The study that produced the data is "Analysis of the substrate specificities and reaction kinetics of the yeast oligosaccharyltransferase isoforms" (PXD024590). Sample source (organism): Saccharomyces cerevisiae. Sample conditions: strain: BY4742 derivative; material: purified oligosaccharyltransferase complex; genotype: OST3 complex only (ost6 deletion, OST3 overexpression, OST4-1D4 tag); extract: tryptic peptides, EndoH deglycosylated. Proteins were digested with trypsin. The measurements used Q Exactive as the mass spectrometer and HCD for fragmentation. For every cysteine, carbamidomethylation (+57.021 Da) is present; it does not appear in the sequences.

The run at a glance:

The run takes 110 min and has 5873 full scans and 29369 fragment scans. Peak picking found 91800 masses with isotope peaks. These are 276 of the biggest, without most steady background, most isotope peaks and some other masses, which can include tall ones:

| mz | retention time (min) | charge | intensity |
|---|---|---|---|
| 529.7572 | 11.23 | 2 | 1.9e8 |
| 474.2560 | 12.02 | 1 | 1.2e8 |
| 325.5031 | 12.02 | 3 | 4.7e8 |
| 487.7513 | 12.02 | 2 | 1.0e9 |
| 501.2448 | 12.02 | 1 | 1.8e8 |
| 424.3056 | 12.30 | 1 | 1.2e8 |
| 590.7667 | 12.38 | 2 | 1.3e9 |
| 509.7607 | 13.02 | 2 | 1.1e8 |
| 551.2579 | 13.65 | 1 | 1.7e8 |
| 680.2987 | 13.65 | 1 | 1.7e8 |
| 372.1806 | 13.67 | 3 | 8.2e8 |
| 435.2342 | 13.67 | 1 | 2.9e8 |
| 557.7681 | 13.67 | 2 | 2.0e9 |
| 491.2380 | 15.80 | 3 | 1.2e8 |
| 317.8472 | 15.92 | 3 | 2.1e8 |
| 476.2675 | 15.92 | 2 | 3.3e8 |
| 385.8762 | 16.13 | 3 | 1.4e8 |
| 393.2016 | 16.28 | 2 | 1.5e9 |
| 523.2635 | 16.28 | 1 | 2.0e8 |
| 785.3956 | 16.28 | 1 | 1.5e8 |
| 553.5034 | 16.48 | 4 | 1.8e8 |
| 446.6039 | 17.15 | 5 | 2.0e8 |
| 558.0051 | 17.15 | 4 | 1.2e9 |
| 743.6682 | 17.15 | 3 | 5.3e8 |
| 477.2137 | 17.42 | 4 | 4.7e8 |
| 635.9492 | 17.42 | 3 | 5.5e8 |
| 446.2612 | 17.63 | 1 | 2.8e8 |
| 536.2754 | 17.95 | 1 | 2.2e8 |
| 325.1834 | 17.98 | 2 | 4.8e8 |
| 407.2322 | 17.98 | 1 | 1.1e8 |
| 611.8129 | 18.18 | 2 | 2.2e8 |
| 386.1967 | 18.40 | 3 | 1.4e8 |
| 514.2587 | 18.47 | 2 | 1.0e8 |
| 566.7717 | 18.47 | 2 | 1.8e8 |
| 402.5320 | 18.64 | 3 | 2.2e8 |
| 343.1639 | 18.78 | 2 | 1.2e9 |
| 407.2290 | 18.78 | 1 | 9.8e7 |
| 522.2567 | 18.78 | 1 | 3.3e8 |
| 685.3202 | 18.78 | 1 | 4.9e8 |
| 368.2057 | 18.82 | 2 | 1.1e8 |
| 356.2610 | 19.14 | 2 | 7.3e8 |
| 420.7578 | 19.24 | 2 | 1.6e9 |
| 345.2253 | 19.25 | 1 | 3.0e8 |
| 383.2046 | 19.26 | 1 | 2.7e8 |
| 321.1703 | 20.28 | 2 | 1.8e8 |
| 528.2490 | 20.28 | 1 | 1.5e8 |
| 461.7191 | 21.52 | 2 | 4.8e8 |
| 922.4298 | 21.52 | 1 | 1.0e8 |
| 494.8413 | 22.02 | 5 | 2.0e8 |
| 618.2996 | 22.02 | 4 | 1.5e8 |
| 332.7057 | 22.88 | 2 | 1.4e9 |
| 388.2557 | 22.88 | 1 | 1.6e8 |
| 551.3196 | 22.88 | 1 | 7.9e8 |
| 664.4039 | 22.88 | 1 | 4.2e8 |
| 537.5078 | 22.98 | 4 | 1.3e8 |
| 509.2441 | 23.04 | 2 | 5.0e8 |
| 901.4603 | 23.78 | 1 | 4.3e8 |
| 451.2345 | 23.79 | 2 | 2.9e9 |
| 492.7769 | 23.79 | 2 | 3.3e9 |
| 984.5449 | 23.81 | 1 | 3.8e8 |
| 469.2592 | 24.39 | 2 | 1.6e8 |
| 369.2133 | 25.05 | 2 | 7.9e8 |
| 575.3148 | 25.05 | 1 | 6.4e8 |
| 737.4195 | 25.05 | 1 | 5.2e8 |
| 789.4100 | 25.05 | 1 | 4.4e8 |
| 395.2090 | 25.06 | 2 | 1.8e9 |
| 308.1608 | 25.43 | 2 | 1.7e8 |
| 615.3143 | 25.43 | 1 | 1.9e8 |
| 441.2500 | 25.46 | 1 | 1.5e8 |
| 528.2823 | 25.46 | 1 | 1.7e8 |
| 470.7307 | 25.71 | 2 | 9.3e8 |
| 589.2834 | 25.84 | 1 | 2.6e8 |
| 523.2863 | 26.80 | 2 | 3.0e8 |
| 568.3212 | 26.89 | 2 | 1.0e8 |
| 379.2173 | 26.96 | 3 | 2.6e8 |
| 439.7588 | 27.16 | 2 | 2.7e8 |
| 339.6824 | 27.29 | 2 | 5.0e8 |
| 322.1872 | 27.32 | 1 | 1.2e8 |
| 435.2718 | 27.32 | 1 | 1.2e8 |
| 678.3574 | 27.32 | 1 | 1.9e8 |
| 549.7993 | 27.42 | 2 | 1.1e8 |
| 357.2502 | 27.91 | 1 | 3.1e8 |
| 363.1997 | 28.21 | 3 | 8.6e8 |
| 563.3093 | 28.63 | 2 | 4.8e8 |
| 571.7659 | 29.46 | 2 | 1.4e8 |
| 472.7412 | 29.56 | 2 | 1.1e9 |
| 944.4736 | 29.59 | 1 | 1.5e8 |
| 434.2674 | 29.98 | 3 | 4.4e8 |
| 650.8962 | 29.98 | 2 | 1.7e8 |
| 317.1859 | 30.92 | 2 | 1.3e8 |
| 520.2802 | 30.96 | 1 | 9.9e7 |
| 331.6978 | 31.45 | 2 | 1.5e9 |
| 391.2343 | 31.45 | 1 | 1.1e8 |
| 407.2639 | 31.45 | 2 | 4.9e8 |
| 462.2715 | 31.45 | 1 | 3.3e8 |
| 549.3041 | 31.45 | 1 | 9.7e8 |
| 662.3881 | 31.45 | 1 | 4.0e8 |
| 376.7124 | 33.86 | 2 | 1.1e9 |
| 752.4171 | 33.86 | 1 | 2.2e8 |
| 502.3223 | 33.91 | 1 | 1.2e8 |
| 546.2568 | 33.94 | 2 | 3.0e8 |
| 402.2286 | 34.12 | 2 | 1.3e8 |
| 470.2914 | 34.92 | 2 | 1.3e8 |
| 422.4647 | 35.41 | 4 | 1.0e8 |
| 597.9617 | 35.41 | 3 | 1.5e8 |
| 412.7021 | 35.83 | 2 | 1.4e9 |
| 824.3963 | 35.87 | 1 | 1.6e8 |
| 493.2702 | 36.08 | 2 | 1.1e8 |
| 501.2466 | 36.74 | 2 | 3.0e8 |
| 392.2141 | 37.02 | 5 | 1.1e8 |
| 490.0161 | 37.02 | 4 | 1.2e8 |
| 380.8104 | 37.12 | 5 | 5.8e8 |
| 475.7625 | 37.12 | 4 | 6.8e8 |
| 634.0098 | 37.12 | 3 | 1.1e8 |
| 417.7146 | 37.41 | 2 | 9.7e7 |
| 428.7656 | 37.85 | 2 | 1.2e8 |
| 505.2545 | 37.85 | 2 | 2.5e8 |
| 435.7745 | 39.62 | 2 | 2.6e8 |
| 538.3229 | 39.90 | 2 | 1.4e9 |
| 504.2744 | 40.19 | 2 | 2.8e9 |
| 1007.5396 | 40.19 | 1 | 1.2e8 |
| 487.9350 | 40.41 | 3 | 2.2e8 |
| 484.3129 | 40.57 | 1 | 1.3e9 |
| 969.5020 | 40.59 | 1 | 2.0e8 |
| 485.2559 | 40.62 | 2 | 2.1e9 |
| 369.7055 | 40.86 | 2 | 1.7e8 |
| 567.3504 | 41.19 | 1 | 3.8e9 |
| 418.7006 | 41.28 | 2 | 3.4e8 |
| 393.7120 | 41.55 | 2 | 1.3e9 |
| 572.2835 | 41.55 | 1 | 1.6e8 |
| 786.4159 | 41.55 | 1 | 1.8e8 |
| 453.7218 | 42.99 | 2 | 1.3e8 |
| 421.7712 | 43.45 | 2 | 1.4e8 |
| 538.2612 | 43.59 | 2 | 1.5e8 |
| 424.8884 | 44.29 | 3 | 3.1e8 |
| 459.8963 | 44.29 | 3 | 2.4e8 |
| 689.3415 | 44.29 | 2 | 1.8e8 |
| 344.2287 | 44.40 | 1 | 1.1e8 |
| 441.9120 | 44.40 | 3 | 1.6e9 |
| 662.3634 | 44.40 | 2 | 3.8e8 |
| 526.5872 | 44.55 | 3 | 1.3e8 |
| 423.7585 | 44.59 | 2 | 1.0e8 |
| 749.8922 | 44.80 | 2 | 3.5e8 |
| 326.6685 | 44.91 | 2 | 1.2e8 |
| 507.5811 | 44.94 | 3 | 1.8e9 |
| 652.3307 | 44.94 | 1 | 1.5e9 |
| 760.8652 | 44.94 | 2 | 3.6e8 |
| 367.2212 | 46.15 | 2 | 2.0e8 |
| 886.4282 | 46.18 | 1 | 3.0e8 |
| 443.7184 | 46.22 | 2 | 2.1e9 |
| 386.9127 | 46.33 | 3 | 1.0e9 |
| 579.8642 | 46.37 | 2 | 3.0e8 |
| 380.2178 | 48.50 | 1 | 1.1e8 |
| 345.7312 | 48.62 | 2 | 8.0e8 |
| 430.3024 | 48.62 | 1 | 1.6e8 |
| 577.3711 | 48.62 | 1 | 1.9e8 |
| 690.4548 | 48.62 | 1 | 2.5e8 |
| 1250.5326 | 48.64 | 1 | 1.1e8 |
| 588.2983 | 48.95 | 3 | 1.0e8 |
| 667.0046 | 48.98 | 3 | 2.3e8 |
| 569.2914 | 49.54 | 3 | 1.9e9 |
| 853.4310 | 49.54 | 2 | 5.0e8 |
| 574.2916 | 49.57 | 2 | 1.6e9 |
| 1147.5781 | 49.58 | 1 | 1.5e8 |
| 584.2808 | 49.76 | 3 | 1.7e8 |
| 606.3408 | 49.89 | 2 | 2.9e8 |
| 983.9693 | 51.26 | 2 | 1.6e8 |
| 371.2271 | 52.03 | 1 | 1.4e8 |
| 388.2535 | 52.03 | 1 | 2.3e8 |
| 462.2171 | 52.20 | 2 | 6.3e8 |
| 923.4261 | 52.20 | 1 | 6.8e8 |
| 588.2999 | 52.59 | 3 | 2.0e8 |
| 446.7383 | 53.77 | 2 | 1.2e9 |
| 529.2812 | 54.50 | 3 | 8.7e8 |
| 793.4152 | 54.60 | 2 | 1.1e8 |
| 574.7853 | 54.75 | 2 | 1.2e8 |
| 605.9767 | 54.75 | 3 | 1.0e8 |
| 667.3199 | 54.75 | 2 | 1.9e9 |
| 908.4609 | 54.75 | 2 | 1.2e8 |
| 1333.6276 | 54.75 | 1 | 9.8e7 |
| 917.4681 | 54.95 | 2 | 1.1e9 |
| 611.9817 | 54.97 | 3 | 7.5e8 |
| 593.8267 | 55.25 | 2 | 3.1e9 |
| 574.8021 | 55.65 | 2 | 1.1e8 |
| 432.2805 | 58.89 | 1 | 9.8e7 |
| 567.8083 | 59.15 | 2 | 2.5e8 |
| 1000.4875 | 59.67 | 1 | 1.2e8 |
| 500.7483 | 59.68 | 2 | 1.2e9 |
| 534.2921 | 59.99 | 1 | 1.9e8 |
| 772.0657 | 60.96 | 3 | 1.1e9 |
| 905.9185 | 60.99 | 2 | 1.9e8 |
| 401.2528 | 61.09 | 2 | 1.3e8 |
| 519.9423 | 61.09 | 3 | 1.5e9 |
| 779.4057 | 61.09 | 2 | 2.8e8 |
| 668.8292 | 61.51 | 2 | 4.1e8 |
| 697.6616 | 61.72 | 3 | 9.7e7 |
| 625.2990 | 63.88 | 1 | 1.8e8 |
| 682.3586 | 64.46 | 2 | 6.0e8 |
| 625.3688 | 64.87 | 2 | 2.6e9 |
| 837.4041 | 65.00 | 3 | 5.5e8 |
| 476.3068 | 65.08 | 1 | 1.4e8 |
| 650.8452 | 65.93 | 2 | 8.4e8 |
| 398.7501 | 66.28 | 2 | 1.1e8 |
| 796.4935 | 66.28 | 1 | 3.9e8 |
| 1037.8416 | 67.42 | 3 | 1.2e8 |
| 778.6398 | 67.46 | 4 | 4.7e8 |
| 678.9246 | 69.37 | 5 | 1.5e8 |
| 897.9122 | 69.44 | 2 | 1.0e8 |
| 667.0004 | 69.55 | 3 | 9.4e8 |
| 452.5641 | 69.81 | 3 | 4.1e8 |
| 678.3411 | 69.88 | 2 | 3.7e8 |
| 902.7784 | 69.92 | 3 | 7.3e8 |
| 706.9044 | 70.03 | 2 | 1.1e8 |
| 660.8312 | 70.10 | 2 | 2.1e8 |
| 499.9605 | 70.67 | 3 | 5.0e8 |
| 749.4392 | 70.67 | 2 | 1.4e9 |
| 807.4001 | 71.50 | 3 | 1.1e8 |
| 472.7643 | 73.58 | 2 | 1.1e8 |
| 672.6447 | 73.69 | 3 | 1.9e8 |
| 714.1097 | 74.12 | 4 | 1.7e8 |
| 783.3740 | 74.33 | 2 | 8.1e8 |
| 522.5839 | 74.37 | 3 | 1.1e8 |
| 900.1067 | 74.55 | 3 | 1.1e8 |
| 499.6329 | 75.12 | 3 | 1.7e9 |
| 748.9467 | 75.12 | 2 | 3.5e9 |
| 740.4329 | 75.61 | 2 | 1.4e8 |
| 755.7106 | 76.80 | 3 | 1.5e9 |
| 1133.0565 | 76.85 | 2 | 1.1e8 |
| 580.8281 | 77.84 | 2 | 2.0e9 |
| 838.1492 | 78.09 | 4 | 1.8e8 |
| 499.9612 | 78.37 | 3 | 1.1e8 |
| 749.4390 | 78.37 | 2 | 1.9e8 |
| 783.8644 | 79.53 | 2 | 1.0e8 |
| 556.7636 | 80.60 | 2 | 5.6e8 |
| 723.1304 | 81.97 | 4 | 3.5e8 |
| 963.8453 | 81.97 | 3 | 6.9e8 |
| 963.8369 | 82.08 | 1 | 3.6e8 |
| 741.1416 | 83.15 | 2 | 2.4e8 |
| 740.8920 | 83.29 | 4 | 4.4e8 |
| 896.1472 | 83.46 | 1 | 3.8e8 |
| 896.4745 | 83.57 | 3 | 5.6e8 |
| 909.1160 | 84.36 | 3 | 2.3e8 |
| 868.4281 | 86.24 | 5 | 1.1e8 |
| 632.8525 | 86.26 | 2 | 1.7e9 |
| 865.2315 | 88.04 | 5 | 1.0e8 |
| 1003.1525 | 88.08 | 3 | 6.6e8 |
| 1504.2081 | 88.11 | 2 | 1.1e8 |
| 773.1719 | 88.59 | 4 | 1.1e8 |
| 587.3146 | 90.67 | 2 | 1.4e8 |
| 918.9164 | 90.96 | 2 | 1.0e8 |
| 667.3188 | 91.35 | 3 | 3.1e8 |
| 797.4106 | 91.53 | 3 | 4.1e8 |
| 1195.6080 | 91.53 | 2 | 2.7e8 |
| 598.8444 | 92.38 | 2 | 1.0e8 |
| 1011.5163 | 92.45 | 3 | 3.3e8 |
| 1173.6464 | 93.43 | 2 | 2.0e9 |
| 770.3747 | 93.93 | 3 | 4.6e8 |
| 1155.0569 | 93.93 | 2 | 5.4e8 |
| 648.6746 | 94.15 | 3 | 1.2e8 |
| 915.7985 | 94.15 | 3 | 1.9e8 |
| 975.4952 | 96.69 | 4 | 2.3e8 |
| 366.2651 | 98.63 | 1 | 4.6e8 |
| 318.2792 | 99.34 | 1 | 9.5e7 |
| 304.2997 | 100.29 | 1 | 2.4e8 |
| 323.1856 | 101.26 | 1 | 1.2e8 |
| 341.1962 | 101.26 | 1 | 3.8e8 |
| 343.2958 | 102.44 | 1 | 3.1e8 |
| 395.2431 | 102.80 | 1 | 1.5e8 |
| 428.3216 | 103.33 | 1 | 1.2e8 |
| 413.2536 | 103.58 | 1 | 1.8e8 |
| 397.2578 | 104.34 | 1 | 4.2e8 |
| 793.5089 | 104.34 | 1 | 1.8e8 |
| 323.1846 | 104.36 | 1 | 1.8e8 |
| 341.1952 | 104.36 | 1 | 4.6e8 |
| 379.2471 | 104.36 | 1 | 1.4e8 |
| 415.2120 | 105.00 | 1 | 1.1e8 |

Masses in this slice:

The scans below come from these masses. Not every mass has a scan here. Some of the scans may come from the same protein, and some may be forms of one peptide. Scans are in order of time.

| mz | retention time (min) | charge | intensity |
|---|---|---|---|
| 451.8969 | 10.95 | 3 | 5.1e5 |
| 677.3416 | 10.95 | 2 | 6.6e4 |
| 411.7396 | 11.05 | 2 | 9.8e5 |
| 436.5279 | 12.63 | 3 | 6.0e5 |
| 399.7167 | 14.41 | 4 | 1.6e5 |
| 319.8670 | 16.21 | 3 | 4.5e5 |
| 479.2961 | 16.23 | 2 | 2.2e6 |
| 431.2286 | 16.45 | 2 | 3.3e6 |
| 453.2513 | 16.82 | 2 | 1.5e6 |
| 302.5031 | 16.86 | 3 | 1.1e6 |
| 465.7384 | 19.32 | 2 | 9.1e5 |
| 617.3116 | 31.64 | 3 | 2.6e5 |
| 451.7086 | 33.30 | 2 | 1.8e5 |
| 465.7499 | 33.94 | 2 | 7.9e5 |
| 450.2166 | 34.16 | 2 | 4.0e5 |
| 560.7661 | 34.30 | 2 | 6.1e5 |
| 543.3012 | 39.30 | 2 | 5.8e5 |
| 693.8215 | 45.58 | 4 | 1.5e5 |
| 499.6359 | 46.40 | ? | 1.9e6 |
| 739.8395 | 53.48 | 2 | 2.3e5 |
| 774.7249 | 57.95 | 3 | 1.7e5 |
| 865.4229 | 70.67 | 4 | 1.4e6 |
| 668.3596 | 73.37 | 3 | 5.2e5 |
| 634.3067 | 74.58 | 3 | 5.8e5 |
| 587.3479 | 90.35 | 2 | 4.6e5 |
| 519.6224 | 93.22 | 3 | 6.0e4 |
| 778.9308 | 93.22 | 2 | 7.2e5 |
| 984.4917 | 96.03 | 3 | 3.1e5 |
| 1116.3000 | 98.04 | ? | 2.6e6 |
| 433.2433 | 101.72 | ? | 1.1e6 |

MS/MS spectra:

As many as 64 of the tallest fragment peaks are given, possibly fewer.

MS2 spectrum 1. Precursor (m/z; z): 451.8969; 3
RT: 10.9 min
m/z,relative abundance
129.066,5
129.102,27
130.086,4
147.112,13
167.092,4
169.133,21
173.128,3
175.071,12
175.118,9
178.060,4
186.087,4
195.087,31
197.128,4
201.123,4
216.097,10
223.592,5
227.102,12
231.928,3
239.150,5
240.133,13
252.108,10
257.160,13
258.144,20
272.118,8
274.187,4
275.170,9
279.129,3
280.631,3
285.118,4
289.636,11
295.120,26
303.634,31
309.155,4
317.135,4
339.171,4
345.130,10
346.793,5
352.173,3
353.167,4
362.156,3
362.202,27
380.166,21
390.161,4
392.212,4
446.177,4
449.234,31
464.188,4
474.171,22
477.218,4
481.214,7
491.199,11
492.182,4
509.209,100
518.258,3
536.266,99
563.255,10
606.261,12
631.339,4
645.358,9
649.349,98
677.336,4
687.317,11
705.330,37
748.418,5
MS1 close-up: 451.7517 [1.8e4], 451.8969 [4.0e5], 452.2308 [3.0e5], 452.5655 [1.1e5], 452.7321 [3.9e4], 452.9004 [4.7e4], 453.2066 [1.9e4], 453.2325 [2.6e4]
Matched peaks: 147.112 y1 +K; 275.170 y2 +Q; 362.202 y3 +S; 449.234 y4 +S; 536.266 y5 +S; 649.349 y6 +I; 748.418 y7 +V; 195.087 b2 +GH; 252.108 b3 +G; 380.166 b4 +Q; 509.209 b5 +E; 606.261 b6 +P; 303.634 b6++; 705.330 b7 +V; 353.167 b7++; 129.102 y1-H2O; 130.086 y1-NH3; 257.160 y2-H2O; 258.144 y2-NH3; 518.258 y5-H2O; 631.339 y6-H2O; 362.156 b4-H2O; 491.199 b5-H2O; 492.182 b5-NH3; 295.120 b6-NH3++; 687.317 b7-H2O; 167.092 a2; 352.173 a4; 481.214 a5; 677.336 p++; 169.133 internal PV-CO; 173.128 internal IS-CO; 175.071 internal SS; 186.087 internal GQ; 197.128 internal PV; 201.123 internal IS; 216.097 internal SQ; 227.102 internal EP; 390.161 internal SSSQ
Rank 1: GHGQEPVISSSQK
How sure: very high

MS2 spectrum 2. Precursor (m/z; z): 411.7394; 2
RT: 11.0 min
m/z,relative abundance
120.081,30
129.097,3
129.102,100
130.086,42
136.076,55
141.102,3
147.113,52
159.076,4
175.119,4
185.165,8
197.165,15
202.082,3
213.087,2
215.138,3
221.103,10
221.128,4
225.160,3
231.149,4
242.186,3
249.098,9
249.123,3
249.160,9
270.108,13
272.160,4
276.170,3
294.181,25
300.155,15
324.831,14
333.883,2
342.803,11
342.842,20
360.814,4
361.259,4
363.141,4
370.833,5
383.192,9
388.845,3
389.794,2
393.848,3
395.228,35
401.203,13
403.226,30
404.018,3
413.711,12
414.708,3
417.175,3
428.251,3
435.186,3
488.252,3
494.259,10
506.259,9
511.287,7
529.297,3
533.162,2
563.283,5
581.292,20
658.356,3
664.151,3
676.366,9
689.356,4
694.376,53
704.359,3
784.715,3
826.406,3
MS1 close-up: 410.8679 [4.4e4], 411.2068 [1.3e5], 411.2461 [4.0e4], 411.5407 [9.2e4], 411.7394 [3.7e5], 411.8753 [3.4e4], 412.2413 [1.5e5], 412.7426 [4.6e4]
Matched peaks: 147.113 y1 +K; 494.259 y4 +SM[Oxidation]I; 581.292 y5 +S; 694.376 y6 +I; 242.186 b2 +KI; 563.283 b5 +SSM[Oxidation]; 676.366 b6 +I; 129.102 y1-H2O; 130.086 y1-NH3; 225.160 b2-NH3; 658.356 b6-H2O; 403.226 p-NH3++; 435.186 internal ISSM[Oxidation]
Rank 1: KISSM[Oxidation]IK
How sure: high

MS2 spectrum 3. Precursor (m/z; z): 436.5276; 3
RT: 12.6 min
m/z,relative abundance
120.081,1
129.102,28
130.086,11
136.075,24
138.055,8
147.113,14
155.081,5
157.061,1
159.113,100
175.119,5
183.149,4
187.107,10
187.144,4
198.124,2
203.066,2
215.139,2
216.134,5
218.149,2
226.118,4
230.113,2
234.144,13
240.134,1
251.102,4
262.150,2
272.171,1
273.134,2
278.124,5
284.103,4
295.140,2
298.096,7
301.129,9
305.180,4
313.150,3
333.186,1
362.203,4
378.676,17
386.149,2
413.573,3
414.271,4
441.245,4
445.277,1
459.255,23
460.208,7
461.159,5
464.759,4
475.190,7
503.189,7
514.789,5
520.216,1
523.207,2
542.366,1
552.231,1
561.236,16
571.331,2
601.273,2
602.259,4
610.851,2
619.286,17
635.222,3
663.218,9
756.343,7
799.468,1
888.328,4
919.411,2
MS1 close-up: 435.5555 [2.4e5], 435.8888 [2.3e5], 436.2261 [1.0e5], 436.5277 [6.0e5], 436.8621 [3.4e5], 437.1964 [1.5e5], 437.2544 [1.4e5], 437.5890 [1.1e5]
Matched peaks: 147.113 y1 +K; 234.144 y2 +S; 305.180 y3 +A; 362.203 y4 +G; 459.255 y5 +P; 619.286 y6 +C; 756.343 y7 +H; 378.676 y7++; 919.411 y8 +Y; 460.208 y8++; 561.236 y10++ +SD; 187.107 b2 +SV; 552.231 b5 +SDY; 129.102 y1-H2O; 130.086 y1-NH3; 216.134 y2-H2O; 441.245 y5-H2O; 601.273 y6-H2O; 602.259 y6-NH3; 159.113 a2; 155.081 internal PG; 203.066 internal SD; 226.118 internal PGA; 273.134 internal YH-CO; 298.096 internal HC; 301.129 internal YH; 313.150 internal PGAS; 386.149 internal CPGA; 461.159 internal YHC; 503.189 internal SDYH; 136.075 imm(Y)
Rank 1: SVSDYHCPGASK
How sure: very high

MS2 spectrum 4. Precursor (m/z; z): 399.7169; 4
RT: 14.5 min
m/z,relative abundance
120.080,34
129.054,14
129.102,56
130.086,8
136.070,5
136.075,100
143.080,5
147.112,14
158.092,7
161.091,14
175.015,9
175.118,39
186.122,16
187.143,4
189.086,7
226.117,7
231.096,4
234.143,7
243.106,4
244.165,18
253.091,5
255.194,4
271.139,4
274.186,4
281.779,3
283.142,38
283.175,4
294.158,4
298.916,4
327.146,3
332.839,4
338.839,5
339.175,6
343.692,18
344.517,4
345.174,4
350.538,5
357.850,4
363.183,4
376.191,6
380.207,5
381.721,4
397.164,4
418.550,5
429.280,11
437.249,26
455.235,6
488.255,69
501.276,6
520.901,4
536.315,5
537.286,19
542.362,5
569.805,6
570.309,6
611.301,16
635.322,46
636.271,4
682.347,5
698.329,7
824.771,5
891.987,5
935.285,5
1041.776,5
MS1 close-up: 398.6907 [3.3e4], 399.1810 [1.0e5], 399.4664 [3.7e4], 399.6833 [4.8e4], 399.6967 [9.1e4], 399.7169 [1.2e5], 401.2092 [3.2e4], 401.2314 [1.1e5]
Matched peaks: 175.118 y1 +R; 274.186 y2 +V; 437.249 y3 +Y; 536.315 y4 +V; 501.276 y8++; 569.805 y9++ +H; 380.207 y9+++; 418.550 y10+++ +D; 158.092 y1-NH3; 226.117 b2-NH3; 136.075 imm(Y); 570.309 y9++ iso1
Rank 1: KNVDHDRPPVYVR at M+1
How sure: very high

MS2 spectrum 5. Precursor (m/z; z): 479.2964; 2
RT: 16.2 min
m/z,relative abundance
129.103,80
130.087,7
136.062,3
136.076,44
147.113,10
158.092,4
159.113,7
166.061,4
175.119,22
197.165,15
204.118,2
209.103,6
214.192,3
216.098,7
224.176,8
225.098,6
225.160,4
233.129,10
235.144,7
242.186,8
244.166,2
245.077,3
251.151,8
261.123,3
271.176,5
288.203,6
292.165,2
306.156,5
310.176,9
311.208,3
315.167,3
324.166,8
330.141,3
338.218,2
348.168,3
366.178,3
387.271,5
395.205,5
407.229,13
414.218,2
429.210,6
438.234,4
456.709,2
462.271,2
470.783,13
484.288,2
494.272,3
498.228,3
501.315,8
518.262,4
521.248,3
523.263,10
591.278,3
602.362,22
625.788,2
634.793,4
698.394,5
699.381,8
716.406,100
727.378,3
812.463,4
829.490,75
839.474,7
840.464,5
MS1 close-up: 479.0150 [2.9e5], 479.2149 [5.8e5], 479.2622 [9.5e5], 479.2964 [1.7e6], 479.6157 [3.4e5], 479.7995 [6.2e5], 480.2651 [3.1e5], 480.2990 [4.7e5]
Matched peaks: 175.119 y1 +R; 288.203 y2 +I; 387.271 y3 +V; 501.315 y4 +N; 602.362 y5 +T; 716.406 y6 +N; 829.490 y7 +L; 242.186 b2 +KL; 158.092 y1-NH3; 271.176 y2-NH3; 484.288 y4-NH3; 698.394 y6-H2O; 699.381 y6-NH3; 812.463 y7-NH3; 224.176 b2-H2O; 225.160 b2-NH3; 338.218 b3-H2O; 214.192 a2; 470.783 p-NH3++; 216.098 internal NT; 315.167 internal TNV; 330.141 internal NTN; 429.210 internal NTNV
Rank 1: KLNTNVIR
How sure: very high

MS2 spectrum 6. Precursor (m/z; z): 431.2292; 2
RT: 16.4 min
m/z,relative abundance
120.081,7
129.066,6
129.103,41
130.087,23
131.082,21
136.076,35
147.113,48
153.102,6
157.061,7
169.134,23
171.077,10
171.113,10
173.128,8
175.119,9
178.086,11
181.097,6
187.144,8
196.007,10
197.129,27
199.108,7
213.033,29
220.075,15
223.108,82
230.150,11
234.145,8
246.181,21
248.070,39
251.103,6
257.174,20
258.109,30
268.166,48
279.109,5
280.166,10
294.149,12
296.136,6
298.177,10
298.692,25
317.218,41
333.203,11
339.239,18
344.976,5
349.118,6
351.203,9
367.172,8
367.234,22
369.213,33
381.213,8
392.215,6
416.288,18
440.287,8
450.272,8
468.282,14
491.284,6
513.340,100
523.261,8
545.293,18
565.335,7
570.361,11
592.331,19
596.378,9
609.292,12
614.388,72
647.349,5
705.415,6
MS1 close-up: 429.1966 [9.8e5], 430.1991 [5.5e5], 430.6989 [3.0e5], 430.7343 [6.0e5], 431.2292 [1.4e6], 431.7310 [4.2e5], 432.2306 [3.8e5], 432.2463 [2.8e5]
Matched peaks: 147.113 y1 +K; 246.181 y2 +V; 317.218 y3 +A; 416.288 y4 +V; 513.340 y5 +P; 257.174 y5++; 614.388 y6 +T; 248.070 b2 +SC; 349.118 b3 +T; 129.103 y1-H2O; 130.087 y1-NH3; 596.378 y6-H2O; 298.692 y6-H2O++; 220.075 a2; 268.166 internal PVA; 280.166 internal TPV-H2O; 298.177 internal TPV; 367.234 internal PVAV; 369.213 internal TPVA
Rank 1: SCTPVAVK
How sure: very high

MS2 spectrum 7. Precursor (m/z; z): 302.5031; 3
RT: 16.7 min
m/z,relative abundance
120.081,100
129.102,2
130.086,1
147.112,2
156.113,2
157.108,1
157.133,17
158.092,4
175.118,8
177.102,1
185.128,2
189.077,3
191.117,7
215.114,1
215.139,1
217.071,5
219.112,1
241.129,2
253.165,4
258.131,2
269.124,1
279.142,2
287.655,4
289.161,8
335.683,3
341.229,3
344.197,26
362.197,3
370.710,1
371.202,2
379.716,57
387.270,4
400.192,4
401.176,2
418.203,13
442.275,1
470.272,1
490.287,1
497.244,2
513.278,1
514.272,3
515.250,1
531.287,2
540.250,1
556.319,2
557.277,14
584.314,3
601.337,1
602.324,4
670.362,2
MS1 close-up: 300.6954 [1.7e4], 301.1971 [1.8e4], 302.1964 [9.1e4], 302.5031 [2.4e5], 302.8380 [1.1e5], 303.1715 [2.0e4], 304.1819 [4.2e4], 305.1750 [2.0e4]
Matched peaks: 175.118 y1 +R; 289.161 y3 +GG; 418.203 y4 +E; 287.655 y5++ +R; 344.197 y6++ +L; 219.112 b2 +AF; 157.108 y1-H2O; 158.092 y1-NH3; 215.114 y2-NH3; 400.192 y4-H2O; 401.176 y4-NH3; 557.277 y5-NH3; 279.142 y5-NH3++; 670.362 y6-NH3; 335.683 y6-NH3++; 191.117 a2; 120.081 imm(F)
Rank 1: AFLREGGR
How sure: very high

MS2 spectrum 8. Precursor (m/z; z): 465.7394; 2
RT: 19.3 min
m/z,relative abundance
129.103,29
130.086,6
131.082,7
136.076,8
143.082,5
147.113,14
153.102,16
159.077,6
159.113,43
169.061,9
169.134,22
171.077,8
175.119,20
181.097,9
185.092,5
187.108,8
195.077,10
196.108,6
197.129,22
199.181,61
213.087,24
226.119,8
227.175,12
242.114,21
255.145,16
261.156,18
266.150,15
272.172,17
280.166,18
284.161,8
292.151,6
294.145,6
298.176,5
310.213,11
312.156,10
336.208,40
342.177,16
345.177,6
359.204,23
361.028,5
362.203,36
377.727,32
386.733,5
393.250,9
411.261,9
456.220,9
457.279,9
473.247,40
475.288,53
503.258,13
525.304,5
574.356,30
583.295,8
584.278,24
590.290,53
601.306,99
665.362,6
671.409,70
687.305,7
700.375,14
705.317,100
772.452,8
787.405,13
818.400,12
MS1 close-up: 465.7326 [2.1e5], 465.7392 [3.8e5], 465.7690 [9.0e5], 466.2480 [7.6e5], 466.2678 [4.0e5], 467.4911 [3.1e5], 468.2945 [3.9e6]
Matched peaks: 175.119 y1 +R; 272.172 y2 +P; 359.204 y3 +S; 473.247 y4 +N; 601.306 y5 +Q; 700.375 y6 +V; 787.405 y7 +S; 255.145 y2-NH3; 342.177 y3-NH3; 456.220 y4-NH3; 583.295 y5-H2O; 584.278 y5-NH3; 292.151 y5-H2O++; 213.087 b2-H2O; 312.156 b3-H2O
Rank 1: [Acetyl]-TSVQNSPR
How sure: high

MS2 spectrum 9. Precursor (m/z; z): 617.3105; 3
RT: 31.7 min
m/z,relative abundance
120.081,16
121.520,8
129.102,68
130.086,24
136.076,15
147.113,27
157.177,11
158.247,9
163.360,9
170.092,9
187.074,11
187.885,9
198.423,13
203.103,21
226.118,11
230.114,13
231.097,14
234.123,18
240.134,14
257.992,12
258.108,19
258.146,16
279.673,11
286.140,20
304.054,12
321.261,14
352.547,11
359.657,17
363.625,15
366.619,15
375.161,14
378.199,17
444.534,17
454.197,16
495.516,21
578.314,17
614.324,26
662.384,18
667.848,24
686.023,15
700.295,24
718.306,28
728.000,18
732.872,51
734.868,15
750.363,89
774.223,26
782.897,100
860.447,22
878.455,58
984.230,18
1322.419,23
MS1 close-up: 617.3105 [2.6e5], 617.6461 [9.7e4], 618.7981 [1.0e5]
Matched peaks: 147.113 y1 +K; 378.199 y4 +GSS; 578.314 y6 +TV; 750.363 y8 +GD; 878.455 y9 +K; 667.848 y13++; 782.897 y15++ +TE; 286.140 b3 +DGI; 129.102 y1-H2O; 130.086 y1-NH3; 860.447 y9-H2O; 258.146 a3
Rank 1: DGITETQNIKGDTVGSSK
How sure: high

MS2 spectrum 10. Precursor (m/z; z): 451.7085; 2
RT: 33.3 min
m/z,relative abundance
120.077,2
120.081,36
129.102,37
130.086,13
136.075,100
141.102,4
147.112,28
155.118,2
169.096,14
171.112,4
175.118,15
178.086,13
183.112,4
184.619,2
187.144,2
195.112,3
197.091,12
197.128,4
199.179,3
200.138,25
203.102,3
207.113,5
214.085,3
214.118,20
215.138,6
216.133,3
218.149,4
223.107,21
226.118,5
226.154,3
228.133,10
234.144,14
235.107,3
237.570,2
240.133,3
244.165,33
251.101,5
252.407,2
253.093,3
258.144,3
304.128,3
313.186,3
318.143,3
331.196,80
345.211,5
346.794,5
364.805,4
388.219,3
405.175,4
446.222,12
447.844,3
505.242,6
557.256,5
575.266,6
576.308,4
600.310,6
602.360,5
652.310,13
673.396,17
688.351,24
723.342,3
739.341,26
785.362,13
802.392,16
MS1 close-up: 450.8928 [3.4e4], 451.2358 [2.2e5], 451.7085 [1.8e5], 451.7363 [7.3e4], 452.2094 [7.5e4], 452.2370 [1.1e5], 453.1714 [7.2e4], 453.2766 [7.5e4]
Matched peaks: 147.112 y1 +K; 244.165 y2 +P; 345.211 y3 +T; 505.242 y4 +C; 652.310 y5 +F; 739.341 y6 +S; 251.101 b2 +YS; 129.102 y1-H2O; 130.086 y1-NH3; 226.154 y2-H2O; 318.143 y5-NH3++; 223.107 a2; 120.081 imm(F); 136.075 imm(Y)
Rank 1: YSFCTPK
How sure: very high

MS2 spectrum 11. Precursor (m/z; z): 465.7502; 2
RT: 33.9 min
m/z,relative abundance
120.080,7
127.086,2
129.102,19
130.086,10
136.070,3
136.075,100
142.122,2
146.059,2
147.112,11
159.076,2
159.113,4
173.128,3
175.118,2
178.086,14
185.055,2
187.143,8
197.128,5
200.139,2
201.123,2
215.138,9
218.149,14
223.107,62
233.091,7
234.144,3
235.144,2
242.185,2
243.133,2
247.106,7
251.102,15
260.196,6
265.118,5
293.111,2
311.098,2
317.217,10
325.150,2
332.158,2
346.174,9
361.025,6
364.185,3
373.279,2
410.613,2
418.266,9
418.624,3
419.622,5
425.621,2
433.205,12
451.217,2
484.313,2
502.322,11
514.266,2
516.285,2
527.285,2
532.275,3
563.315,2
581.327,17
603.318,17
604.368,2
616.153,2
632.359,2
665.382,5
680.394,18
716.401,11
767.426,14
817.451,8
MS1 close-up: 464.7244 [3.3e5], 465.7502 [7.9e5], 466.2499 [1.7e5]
Matched peaks: 147.112 y1 +K; 218.149 y2 +A; 317.217 y3 +V; 418.266 y4 +T; 581.327 y5 +Y; 680.394 y6 +V; 767.426 y7 +S; 251.102 b2 +YS; 129.102 y1-H2O; 130.086 y1-NH3; 200.139 y2-H2O; 201.123 y2-NH3; 563.315 y5-H2O; 233.091 b2-H2O; 332.158 b3-H2O; 223.107 a2; 247.106 internal YT-H2O; 265.118 internal YT; 346.174 internal VYT-H2O; 364.185 internal VYT; 451.217 internal SVYT; 136.075 imm(Y)
Rank 1: YSVYTVAK
How sure: very high

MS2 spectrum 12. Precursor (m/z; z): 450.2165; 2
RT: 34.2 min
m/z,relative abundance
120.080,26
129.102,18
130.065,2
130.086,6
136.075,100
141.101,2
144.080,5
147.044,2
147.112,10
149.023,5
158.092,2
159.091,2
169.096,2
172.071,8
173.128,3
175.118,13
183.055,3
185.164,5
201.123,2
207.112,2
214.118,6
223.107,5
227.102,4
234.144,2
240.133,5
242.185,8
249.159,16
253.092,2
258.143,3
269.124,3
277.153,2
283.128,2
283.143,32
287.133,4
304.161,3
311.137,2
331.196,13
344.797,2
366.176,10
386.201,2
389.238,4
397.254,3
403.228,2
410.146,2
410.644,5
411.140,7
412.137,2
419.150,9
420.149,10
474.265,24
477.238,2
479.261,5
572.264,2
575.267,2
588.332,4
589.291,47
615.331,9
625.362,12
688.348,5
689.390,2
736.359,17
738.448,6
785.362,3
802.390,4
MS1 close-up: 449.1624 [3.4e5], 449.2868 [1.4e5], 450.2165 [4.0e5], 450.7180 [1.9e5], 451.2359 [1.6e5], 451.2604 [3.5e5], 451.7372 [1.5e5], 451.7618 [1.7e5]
Matched peaks: 175.118 y1 +R; 304.161 y2 +E; 403.228 y3 +V; 474.265 y4 +A; 589.291 y5 +D; 736.359 y6 +F; 311.137 b2 +YF; 158.092 y1-NH3; 287.133 y2-NH3; 386.201 y3-NH3; 572.264 y5-NH3; 283.143 a2; 120.080 imm(F); 136.075 imm(Y)
Rank 1: YFDAVER
How sure: very high

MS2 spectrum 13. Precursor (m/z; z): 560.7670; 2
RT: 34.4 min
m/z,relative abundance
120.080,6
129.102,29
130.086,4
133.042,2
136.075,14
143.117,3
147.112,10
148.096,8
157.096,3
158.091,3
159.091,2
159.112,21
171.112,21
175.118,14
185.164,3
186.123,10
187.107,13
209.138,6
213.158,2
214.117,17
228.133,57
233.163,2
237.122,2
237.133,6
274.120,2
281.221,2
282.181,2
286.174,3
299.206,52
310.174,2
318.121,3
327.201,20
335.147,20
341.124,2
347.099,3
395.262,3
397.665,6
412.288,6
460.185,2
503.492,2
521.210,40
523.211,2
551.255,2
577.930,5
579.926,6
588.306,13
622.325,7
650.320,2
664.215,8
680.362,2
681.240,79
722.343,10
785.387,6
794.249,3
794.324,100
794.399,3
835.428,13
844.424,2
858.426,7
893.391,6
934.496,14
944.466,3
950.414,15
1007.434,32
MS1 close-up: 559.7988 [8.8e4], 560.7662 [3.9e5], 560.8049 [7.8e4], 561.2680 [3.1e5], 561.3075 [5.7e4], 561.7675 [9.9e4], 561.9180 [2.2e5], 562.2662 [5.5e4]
Matched peaks: 175.118 y1 +R; 335.147 y2 +C; 521.210 y4 +GE; 681.240 y5 +C; 341.124 y5++; 794.324 y6 +L; 397.665 y6++; 893.391 y7 +V; 950.414 y8 +G; 1007.434 y9 +G; 171.112 b2 +LG; 228.133 b3 +G; 327.201 b4 +V; 158.091 y1-NH3; 318.121 y2-NH3; 664.215 y5-NH3; 143.117 a2; 299.206 a4; 129.102 internal GV-CO; 157.096 internal GV; 185.164 internal VL-CO; 213.158 internal VL; 214.117 internal GGV; 274.120 internal LC; 347.099 internal CGE; 460.185 internal LCGE; 133.042 imm(C(cam))
Rank 1: LGGVLCGECR
How sure: very high

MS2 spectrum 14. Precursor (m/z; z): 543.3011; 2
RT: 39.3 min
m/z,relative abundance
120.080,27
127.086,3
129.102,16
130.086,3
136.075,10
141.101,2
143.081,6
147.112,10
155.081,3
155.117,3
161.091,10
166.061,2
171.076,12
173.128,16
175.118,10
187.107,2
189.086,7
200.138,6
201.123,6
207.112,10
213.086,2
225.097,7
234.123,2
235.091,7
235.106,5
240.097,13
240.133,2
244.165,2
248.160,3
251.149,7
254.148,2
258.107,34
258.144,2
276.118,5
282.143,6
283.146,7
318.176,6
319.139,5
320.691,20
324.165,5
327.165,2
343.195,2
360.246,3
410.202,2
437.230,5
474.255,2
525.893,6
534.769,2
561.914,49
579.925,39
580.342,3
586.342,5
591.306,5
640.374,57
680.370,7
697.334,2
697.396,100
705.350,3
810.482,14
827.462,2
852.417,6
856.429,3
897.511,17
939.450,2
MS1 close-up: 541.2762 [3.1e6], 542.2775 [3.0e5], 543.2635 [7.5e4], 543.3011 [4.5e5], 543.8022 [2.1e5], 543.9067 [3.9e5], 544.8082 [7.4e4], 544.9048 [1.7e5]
Matched peaks: 175.118 y1 +R; 640.374 y6; 320.691 y6++; 697.396 y7 +G; 810.482 y8 +I; 897.511 y9 +S; 189.086 b2 +TS; 276.118 b3 +S; 680.370 y7-NH3; 171.076 b2-H2O; 258.107 b3-H2O; 161.091 a2; 127.086 internal GP-CO; 155.081 internal GP; 173.128 internal SI-CO; 201.123 internal SI; 240.133 internal SIG-H2O; 258.144 internal SIG; 282.143 internal PPS
Rank 1: TSSIGPPSIAR
How sure: very high

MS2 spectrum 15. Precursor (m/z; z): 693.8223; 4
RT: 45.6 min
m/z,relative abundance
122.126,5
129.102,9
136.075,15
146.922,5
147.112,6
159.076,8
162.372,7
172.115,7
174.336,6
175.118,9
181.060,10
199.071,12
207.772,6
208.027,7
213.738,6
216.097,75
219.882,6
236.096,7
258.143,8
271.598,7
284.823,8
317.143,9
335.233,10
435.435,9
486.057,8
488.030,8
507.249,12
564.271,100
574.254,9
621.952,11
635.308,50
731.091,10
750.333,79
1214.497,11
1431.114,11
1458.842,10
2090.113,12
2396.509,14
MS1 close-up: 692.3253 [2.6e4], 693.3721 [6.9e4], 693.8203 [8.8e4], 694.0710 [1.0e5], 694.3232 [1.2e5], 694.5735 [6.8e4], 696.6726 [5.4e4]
Matched peaks: 175.118 y1 +R; 507.249 y5; 564.271 y6 +G; 635.308 y7 +A; 750.333 y8 +D; 216.097 b2 +SQ; 317.143 b3 +T; 199.071 b2-NH3; 159.076 internal TG; 136.075 imm(Y)
Rank 1: SQTSQTCSEEHKYVIMIDAGSTGSR
How sure: high

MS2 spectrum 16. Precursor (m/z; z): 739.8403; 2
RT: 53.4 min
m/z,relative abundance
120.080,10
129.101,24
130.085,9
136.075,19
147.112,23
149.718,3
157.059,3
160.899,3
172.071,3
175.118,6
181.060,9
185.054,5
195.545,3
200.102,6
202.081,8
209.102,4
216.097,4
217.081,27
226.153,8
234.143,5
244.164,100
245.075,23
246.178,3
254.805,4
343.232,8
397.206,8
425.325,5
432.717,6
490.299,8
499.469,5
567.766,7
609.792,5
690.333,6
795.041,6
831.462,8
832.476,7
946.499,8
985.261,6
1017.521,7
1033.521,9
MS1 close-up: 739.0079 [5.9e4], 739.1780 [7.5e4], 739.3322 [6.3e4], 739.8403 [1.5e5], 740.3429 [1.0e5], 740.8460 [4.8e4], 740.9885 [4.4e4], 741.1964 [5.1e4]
Matched peaks: 147.112 y1 +K; 244.164 y2 +P; 343.232 y3 +V; 490.299 y4 +F; 831.462 y8; 946.499 y9 +D; 1033.521 y10 +S; 245.075 b2 +DE; 129.101 y1-H2O; 130.085 y1-NH3; 226.153 y2-H2O; 217.081 a2; 172.071 internal GN; 202.081 internal SN; 120.080 imm(F)
Rank 1: DESNSDGNGLFVPK
How sure: very high

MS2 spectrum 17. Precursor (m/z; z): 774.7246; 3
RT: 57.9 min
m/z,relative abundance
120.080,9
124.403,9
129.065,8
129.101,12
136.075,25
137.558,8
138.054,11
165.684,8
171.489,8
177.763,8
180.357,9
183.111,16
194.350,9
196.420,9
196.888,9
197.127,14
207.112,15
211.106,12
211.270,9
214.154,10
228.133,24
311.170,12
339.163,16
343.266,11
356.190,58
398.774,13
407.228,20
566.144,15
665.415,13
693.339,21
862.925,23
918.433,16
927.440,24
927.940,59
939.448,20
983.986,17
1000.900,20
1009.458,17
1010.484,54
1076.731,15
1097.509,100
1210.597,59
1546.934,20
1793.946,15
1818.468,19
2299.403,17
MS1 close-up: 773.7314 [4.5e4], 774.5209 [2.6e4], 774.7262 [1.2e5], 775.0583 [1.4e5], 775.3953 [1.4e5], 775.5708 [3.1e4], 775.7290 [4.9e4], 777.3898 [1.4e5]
Matched peaks: 939.448 y7; 1010.484 y8 +A; 1097.509 y9 +S; 1210.597 y10 +L; 862.925 y15++; 927.440 y16++ +E; 983.986 y17++ +L; 228.133 b2 +LN; 356.190 b3 +Q; 129.101 y1-H2O; 918.433 y16-H2O++; 211.106 b2-NH3; 339.163 b3-NH3; 136.075 imm(Y)
Rank 1: LNQLESENALLSASYEQERK
How sure: high

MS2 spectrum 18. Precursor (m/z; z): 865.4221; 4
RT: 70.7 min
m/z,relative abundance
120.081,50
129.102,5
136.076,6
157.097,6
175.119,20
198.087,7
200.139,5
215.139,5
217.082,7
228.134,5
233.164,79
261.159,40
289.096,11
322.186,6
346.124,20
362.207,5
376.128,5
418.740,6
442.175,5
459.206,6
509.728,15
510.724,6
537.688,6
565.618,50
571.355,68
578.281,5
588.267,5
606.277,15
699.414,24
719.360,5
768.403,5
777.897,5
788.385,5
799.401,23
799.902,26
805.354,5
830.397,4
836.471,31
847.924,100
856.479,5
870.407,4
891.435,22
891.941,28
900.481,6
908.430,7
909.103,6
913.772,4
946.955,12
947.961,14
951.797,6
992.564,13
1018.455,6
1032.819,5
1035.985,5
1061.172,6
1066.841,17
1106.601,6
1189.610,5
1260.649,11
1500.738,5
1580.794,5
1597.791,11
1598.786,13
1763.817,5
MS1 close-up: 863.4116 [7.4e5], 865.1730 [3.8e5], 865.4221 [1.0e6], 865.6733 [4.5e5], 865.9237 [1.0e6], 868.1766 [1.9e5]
Matched peaks: 175.119 y1 +R; 571.355 y5; 699.414 y6 +Q; 836.471 y7 +H; 418.740 y7++; 992.564 y9 +GV; 1106.601 y10 +N; 1500.738 y13 +CSF; 1597.791 y14 +P; 799.401 y14++; 847.924 y15++ +P; 565.618 y15+++; 891.435 y16++ +S; 913.772 y24+++; 1032.819 y27+++ +DEI; 261.159 b2 +FL; 362.207 b3 +T; 606.277 b5 +DE; 719.360 b6 +I; 1189.610 b10; 1260.649 b11 +A; 1763.817 b15; 946.955 y17-NH3++; 588.267 b5-H2O; 233.164 a2; 578.281 a5; 129.102 internal GV-CO; 157.097 internal GV; 200.139 internal LN-CO; 215.139 internal LT; 217.082 internal TD; 228.134 internal LN; 289.096 internal QC; 346.124 internal TDE; 376.128 internal CQS; 442.175 internal SPPC; 459.206 internal LTDE; 120.081 imm(F); 799.902 y14++ iso1; 891.941 y16++ iso1; 1598.786 y14 iso1
Rank 1: FLTDEILNKDAQCQSPPCSFNGVHQPSLVR at M+1
How sure: high

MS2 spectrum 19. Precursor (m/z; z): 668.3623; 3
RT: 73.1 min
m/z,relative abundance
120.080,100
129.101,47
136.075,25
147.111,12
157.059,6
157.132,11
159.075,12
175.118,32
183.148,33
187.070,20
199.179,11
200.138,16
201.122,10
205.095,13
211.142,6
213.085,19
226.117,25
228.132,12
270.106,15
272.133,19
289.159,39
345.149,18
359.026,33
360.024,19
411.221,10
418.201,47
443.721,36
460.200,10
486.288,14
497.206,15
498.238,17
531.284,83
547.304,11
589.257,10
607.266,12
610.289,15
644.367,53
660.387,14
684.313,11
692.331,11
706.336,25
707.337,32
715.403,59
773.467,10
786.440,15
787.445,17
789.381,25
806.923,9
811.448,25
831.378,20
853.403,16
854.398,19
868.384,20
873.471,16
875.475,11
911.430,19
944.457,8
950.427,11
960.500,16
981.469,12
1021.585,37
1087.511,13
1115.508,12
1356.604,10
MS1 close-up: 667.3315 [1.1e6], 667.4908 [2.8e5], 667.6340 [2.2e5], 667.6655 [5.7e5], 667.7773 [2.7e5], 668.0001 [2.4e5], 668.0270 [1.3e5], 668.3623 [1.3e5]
Matched peaks: 147.111 y1 +K; 411.221 y3 +TY; 811.448 y7; 1021.585 y9 +PI; 497.206 b5; 610.289 b6 +I; 868.384 b9 +GSN; 981.469 b10 +L; 129.101 y1-H2O; 136.075 imm(Y)
Rank 1: GSSHQIGSNLPISSLLTYK at M+1
How sure: high

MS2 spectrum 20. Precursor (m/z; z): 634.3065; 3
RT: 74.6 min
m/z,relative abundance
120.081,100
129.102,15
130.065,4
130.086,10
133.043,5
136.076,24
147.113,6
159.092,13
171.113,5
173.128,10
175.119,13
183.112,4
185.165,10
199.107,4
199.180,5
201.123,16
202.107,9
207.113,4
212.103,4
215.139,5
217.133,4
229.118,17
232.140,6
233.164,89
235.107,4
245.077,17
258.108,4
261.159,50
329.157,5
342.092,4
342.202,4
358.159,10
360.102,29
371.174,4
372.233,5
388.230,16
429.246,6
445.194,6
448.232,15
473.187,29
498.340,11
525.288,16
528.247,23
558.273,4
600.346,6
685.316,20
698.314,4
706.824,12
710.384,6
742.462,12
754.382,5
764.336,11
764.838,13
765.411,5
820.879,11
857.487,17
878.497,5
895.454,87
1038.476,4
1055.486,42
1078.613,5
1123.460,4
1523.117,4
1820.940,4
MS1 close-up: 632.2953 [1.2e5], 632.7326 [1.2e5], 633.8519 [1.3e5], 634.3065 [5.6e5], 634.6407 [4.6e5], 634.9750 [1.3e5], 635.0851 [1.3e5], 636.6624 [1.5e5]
Matched peaks: 175.119 y1 +R; 232.140 y2 +G; 388.230 y4 +GV; 525.288 y5 +H; 685.316 y6 +C; 895.454 y8 +PL; 448.232 y8++; 1055.486 y9 +C; 528.247 y9++; 706.824 y12++ +EDI; 764.336 y13++ +D; 820.879 y14++ +L; 261.159 b2 +FL; 698.314 y12-NH3++; 233.164 a2; 201.123 internal LD-CO; 229.118 internal LD; 245.077 internal DE; 342.092 internal DED-H2O; 342.202 internal LLD; 358.159 internal LDE; 360.102 internal DED; 371.174 internal ICP; 473.187 internal LDED; 120.081 imm(F); 133.043 imm(C(cam)); 764.838 y13++ iso1
Rank 1: FLLDEDICPLCHGVGR
How sure: very high

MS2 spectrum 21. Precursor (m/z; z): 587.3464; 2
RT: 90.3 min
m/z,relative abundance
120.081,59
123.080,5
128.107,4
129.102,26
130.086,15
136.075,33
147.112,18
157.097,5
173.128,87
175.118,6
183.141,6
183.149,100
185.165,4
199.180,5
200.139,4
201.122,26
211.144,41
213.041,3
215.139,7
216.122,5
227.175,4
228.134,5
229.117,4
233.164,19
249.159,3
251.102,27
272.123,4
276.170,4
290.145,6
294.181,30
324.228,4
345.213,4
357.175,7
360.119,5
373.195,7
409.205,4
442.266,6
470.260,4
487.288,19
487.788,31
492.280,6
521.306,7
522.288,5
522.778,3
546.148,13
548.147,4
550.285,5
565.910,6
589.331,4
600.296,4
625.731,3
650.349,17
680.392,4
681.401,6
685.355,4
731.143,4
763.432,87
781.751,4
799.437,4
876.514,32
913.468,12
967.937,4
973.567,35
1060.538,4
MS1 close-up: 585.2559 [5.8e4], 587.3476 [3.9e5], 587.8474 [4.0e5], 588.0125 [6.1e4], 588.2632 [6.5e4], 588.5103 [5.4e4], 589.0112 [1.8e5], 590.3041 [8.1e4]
Matched peaks: 147.112 y1 +K; 294.181 y2 +F; 521.306 y4 +NL; 650.349 y5 +E; 763.432 y6 +L; 876.514 y7 +I; 973.567 y8 +P; 487.288 y8++; 201.122 b2 +TV; 129.102 y1-H2O; 130.086 y1-NH3; 276.170 y2-H2O; 173.128 a2; 183.149 internal PI-CO; 199.180 internal IL-CO; 200.139 internal NL-CO; 211.144 internal PI; 227.175 internal IL; 228.134 internal NL; 324.228 internal PIL; 357.175 internal LEN; 470.260 internal ILEN; 680.392 internal PILENL; 120.081 imm(F)
Rank 1: TVPILENLFK
How sure: very high
Looks chimeric with: IFDIYLDFK/2 at m/z 587.31, with 409.205 y3; 522.288 y4; 685.355 y5; 913.468 y7

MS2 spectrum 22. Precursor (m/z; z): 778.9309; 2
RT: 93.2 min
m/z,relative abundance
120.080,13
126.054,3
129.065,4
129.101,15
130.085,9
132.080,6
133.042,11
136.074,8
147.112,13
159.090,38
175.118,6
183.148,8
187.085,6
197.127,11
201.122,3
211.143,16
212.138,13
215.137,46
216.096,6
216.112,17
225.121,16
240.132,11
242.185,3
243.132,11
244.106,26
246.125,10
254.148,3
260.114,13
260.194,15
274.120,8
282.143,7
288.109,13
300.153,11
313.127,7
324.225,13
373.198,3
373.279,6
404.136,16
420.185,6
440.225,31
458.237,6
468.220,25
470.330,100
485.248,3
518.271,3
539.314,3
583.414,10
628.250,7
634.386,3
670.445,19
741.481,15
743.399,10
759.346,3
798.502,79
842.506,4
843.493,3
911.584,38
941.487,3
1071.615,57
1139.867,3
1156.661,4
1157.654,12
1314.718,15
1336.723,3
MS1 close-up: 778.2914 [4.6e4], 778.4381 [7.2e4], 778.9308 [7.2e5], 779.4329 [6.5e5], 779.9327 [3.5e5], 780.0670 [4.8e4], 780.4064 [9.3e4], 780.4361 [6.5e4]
Matched peaks: 147.112 y1 +K; 260.194 y2 +L; 373.279 y3 +L; 470.330 y4 +P; 583.414 y5 +L; 670.445 y6 +S; 741.481 y7 +A; 798.502 y8 +G; 911.584 y9 +L; 1071.615 y10 +C; 1314.718 y12 +GW; 243.132 b2 +EI; 300.153 b3 +G; 759.346 b6 +WCL; 129.101 y1-H2O; 130.085 y1-NH3; 242.185 y2-H2O; 225.121 b2-H2O; 282.143 b3-H2O; 468.220 b4-H2O; 628.250 b5-H2O; 215.137 a2; 129.065 internal GA; 183.148 internal LP-CO; 201.122 internal SL; 211.143 internal LP; 216.096 internal GAS; 216.112 internal GW-CO; 244.106 internal GW; 246.125 internal CL-CO; 274.120 internal CL; 324.225 internal LPL; 404.136 internal GWC; 133.042 imm(C(cam)); 159.090 imm(W)
Rank 1: EIGWCLGASLPLLK
How sure: very high

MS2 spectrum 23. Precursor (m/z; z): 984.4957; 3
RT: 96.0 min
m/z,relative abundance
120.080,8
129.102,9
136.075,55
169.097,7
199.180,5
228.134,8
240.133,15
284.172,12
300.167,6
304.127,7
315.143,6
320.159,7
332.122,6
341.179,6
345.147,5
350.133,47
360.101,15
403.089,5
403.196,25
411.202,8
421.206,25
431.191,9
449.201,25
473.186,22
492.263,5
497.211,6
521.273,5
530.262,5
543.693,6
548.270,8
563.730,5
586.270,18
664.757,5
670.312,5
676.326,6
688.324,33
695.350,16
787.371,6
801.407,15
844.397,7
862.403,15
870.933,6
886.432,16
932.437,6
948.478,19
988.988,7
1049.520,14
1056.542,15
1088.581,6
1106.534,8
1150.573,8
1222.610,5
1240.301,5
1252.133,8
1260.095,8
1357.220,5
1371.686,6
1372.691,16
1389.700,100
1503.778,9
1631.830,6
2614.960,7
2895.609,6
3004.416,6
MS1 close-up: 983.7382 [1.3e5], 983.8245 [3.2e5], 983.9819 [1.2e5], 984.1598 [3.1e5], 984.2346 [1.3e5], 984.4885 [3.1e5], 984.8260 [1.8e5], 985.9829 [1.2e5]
Matched peaks: 284.172 y2 +HK; 688.324 y6; 801.407 y7 +I; 948.478 y8 +F; 1049.520 y9 +T; 1150.573 y10 +T; 1389.700 y13 +PAA; 695.350 y13++; 1631.830 y15 +EL; 350.133 b3 +EGY; 449.201 b4 +V; 548.270 b5 +V; 676.326 b6 +Q; 862.403 b7 +W; 1088.581 b9 +LI; 129.102 y1-H2O; 670.312 y6-H2O; 1371.686 y13-H2O; 332.122 b3-H2O; 431.191 b4-H2O; 530.262 b5-H2O; 844.397 b7-H2O; 421.206 a4; 169.097 internal PA; 228.134 internal VQ; 240.133 internal PAA; 300.167 internal WL; 315.143 internal QW; 320.159 internal GYV; 341.179 internal PAAT; 360.101 internal DDE; 473.186 internal IDDE; 120.080 imm(F); 136.075 imm(Y); 1372.691 y13-H2O iso1
Rank 1: EGYVVQWLIDDELPAATTFISTTDHK at M+2
How sure: very high

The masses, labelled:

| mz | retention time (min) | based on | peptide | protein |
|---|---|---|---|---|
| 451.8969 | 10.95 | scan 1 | GHGQEPVISSSQK | TMN3 |
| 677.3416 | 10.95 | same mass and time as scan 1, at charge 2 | GHGQEPVISSSQK | TMN3 |
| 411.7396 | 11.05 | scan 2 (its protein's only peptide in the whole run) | KISSM[Oxidation]IK | MSF1 (rests on one peptide) |
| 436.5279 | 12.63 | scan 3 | SVSDYHCPGASK | TMN3 |
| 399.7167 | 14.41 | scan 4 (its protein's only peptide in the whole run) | KNVDHDRPPVYVR at M+1 | GPI11 (rests on one peptide) |
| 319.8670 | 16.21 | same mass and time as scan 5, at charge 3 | KLNTNVIR | GAS1 |
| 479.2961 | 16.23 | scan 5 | KLNTNVIR | GAS1 |
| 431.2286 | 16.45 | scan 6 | SCTPVAVK | GDA1 |
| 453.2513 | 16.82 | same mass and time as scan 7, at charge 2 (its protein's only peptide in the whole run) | AFLREGGR | ACM1 (rests on one peptide) |
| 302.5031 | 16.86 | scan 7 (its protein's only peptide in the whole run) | AFLREGGR | ACM1 (rests on one peptide) |
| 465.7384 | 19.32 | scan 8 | [Acetyl]-TSVQNSPR | STE18 |
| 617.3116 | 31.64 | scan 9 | DGITETQNIKGDTVGSSK | MNL2 |
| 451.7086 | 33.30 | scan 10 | YSFCTPK | GAS1 |
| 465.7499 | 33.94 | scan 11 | YSVYTVAK | TMN3 |
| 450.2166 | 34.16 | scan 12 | YFDAVER | MNL2 |
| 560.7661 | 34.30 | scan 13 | LGGVLCGECR | HUA1 |
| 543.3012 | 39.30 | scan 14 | TSSIGPPSIAR | GDA1 |
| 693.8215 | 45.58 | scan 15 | SQTSQTCSEEHKYVIMIDAGSTGSR | GDA1 |
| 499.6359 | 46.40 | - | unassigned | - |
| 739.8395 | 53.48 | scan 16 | DESNSDGNGLFVPK | TMN3 |
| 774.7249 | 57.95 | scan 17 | LNQLESENALLSASYEQERK | COY1 |
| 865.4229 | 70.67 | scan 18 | FLTDEILNKDAQCQSPPCSFNGVHQPSLVR at M+1 | GDA1 |
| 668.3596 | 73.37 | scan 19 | GSSHQIGSNLPISSLLTYK at M+1 | MNL2 |
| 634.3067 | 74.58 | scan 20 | FLLDEDICPLCHGVGR | HUA1 |
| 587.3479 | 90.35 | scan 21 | TVPILENLFK | MNL2 |
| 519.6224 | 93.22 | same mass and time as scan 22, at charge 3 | EIGWCLGASLPLLK | GDA1 |
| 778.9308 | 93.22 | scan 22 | EIGWCLGASLPLLK | GDA1 |
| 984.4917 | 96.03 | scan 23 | EGYVVQWLIDDELPAATTFISTTDHK at M+2 | TMN3 |
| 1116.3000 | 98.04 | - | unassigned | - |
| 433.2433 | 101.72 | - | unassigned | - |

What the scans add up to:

- Scans 1, 3, 11, 16 and 23: 5 peptides of Transmembrane 9 superfamily member 3 (TMN3, P40071). These scans cover residues 33-45, 147-172, 222-233, 349-356 and 533-546 of its 706 residues.
- Scans 5 and 10: 2 peptides of 1,3-beta-glucanosyltransferase GAS1 (GAS1, P22146). These scans cover residues 83-90 and 418-424 of its 559 residues.
- Scans 6, 14, 15, 18 and 22: 5 peptides of Guanosine-diphosphatase (GDA1, P32621). These scans cover residues 26-36, 81-105, 163-170, 366-395 and 494-507 of its 518 residues.
- Scans 9, 12, 19 and 21: 4 peptides of Putative endoplasmic reticulum mannosidase MNL2 (MNL2, Q12205). These scans cover residues 109-127, 325-331, 421-430 and 675-692 of its 849 residues.
- Scans 13 and 20: 2 peptides of Proline-rich protein HUA1 (HUA1, P40325). These scans cover residues 159-168 and 175-190 of its 198 residues.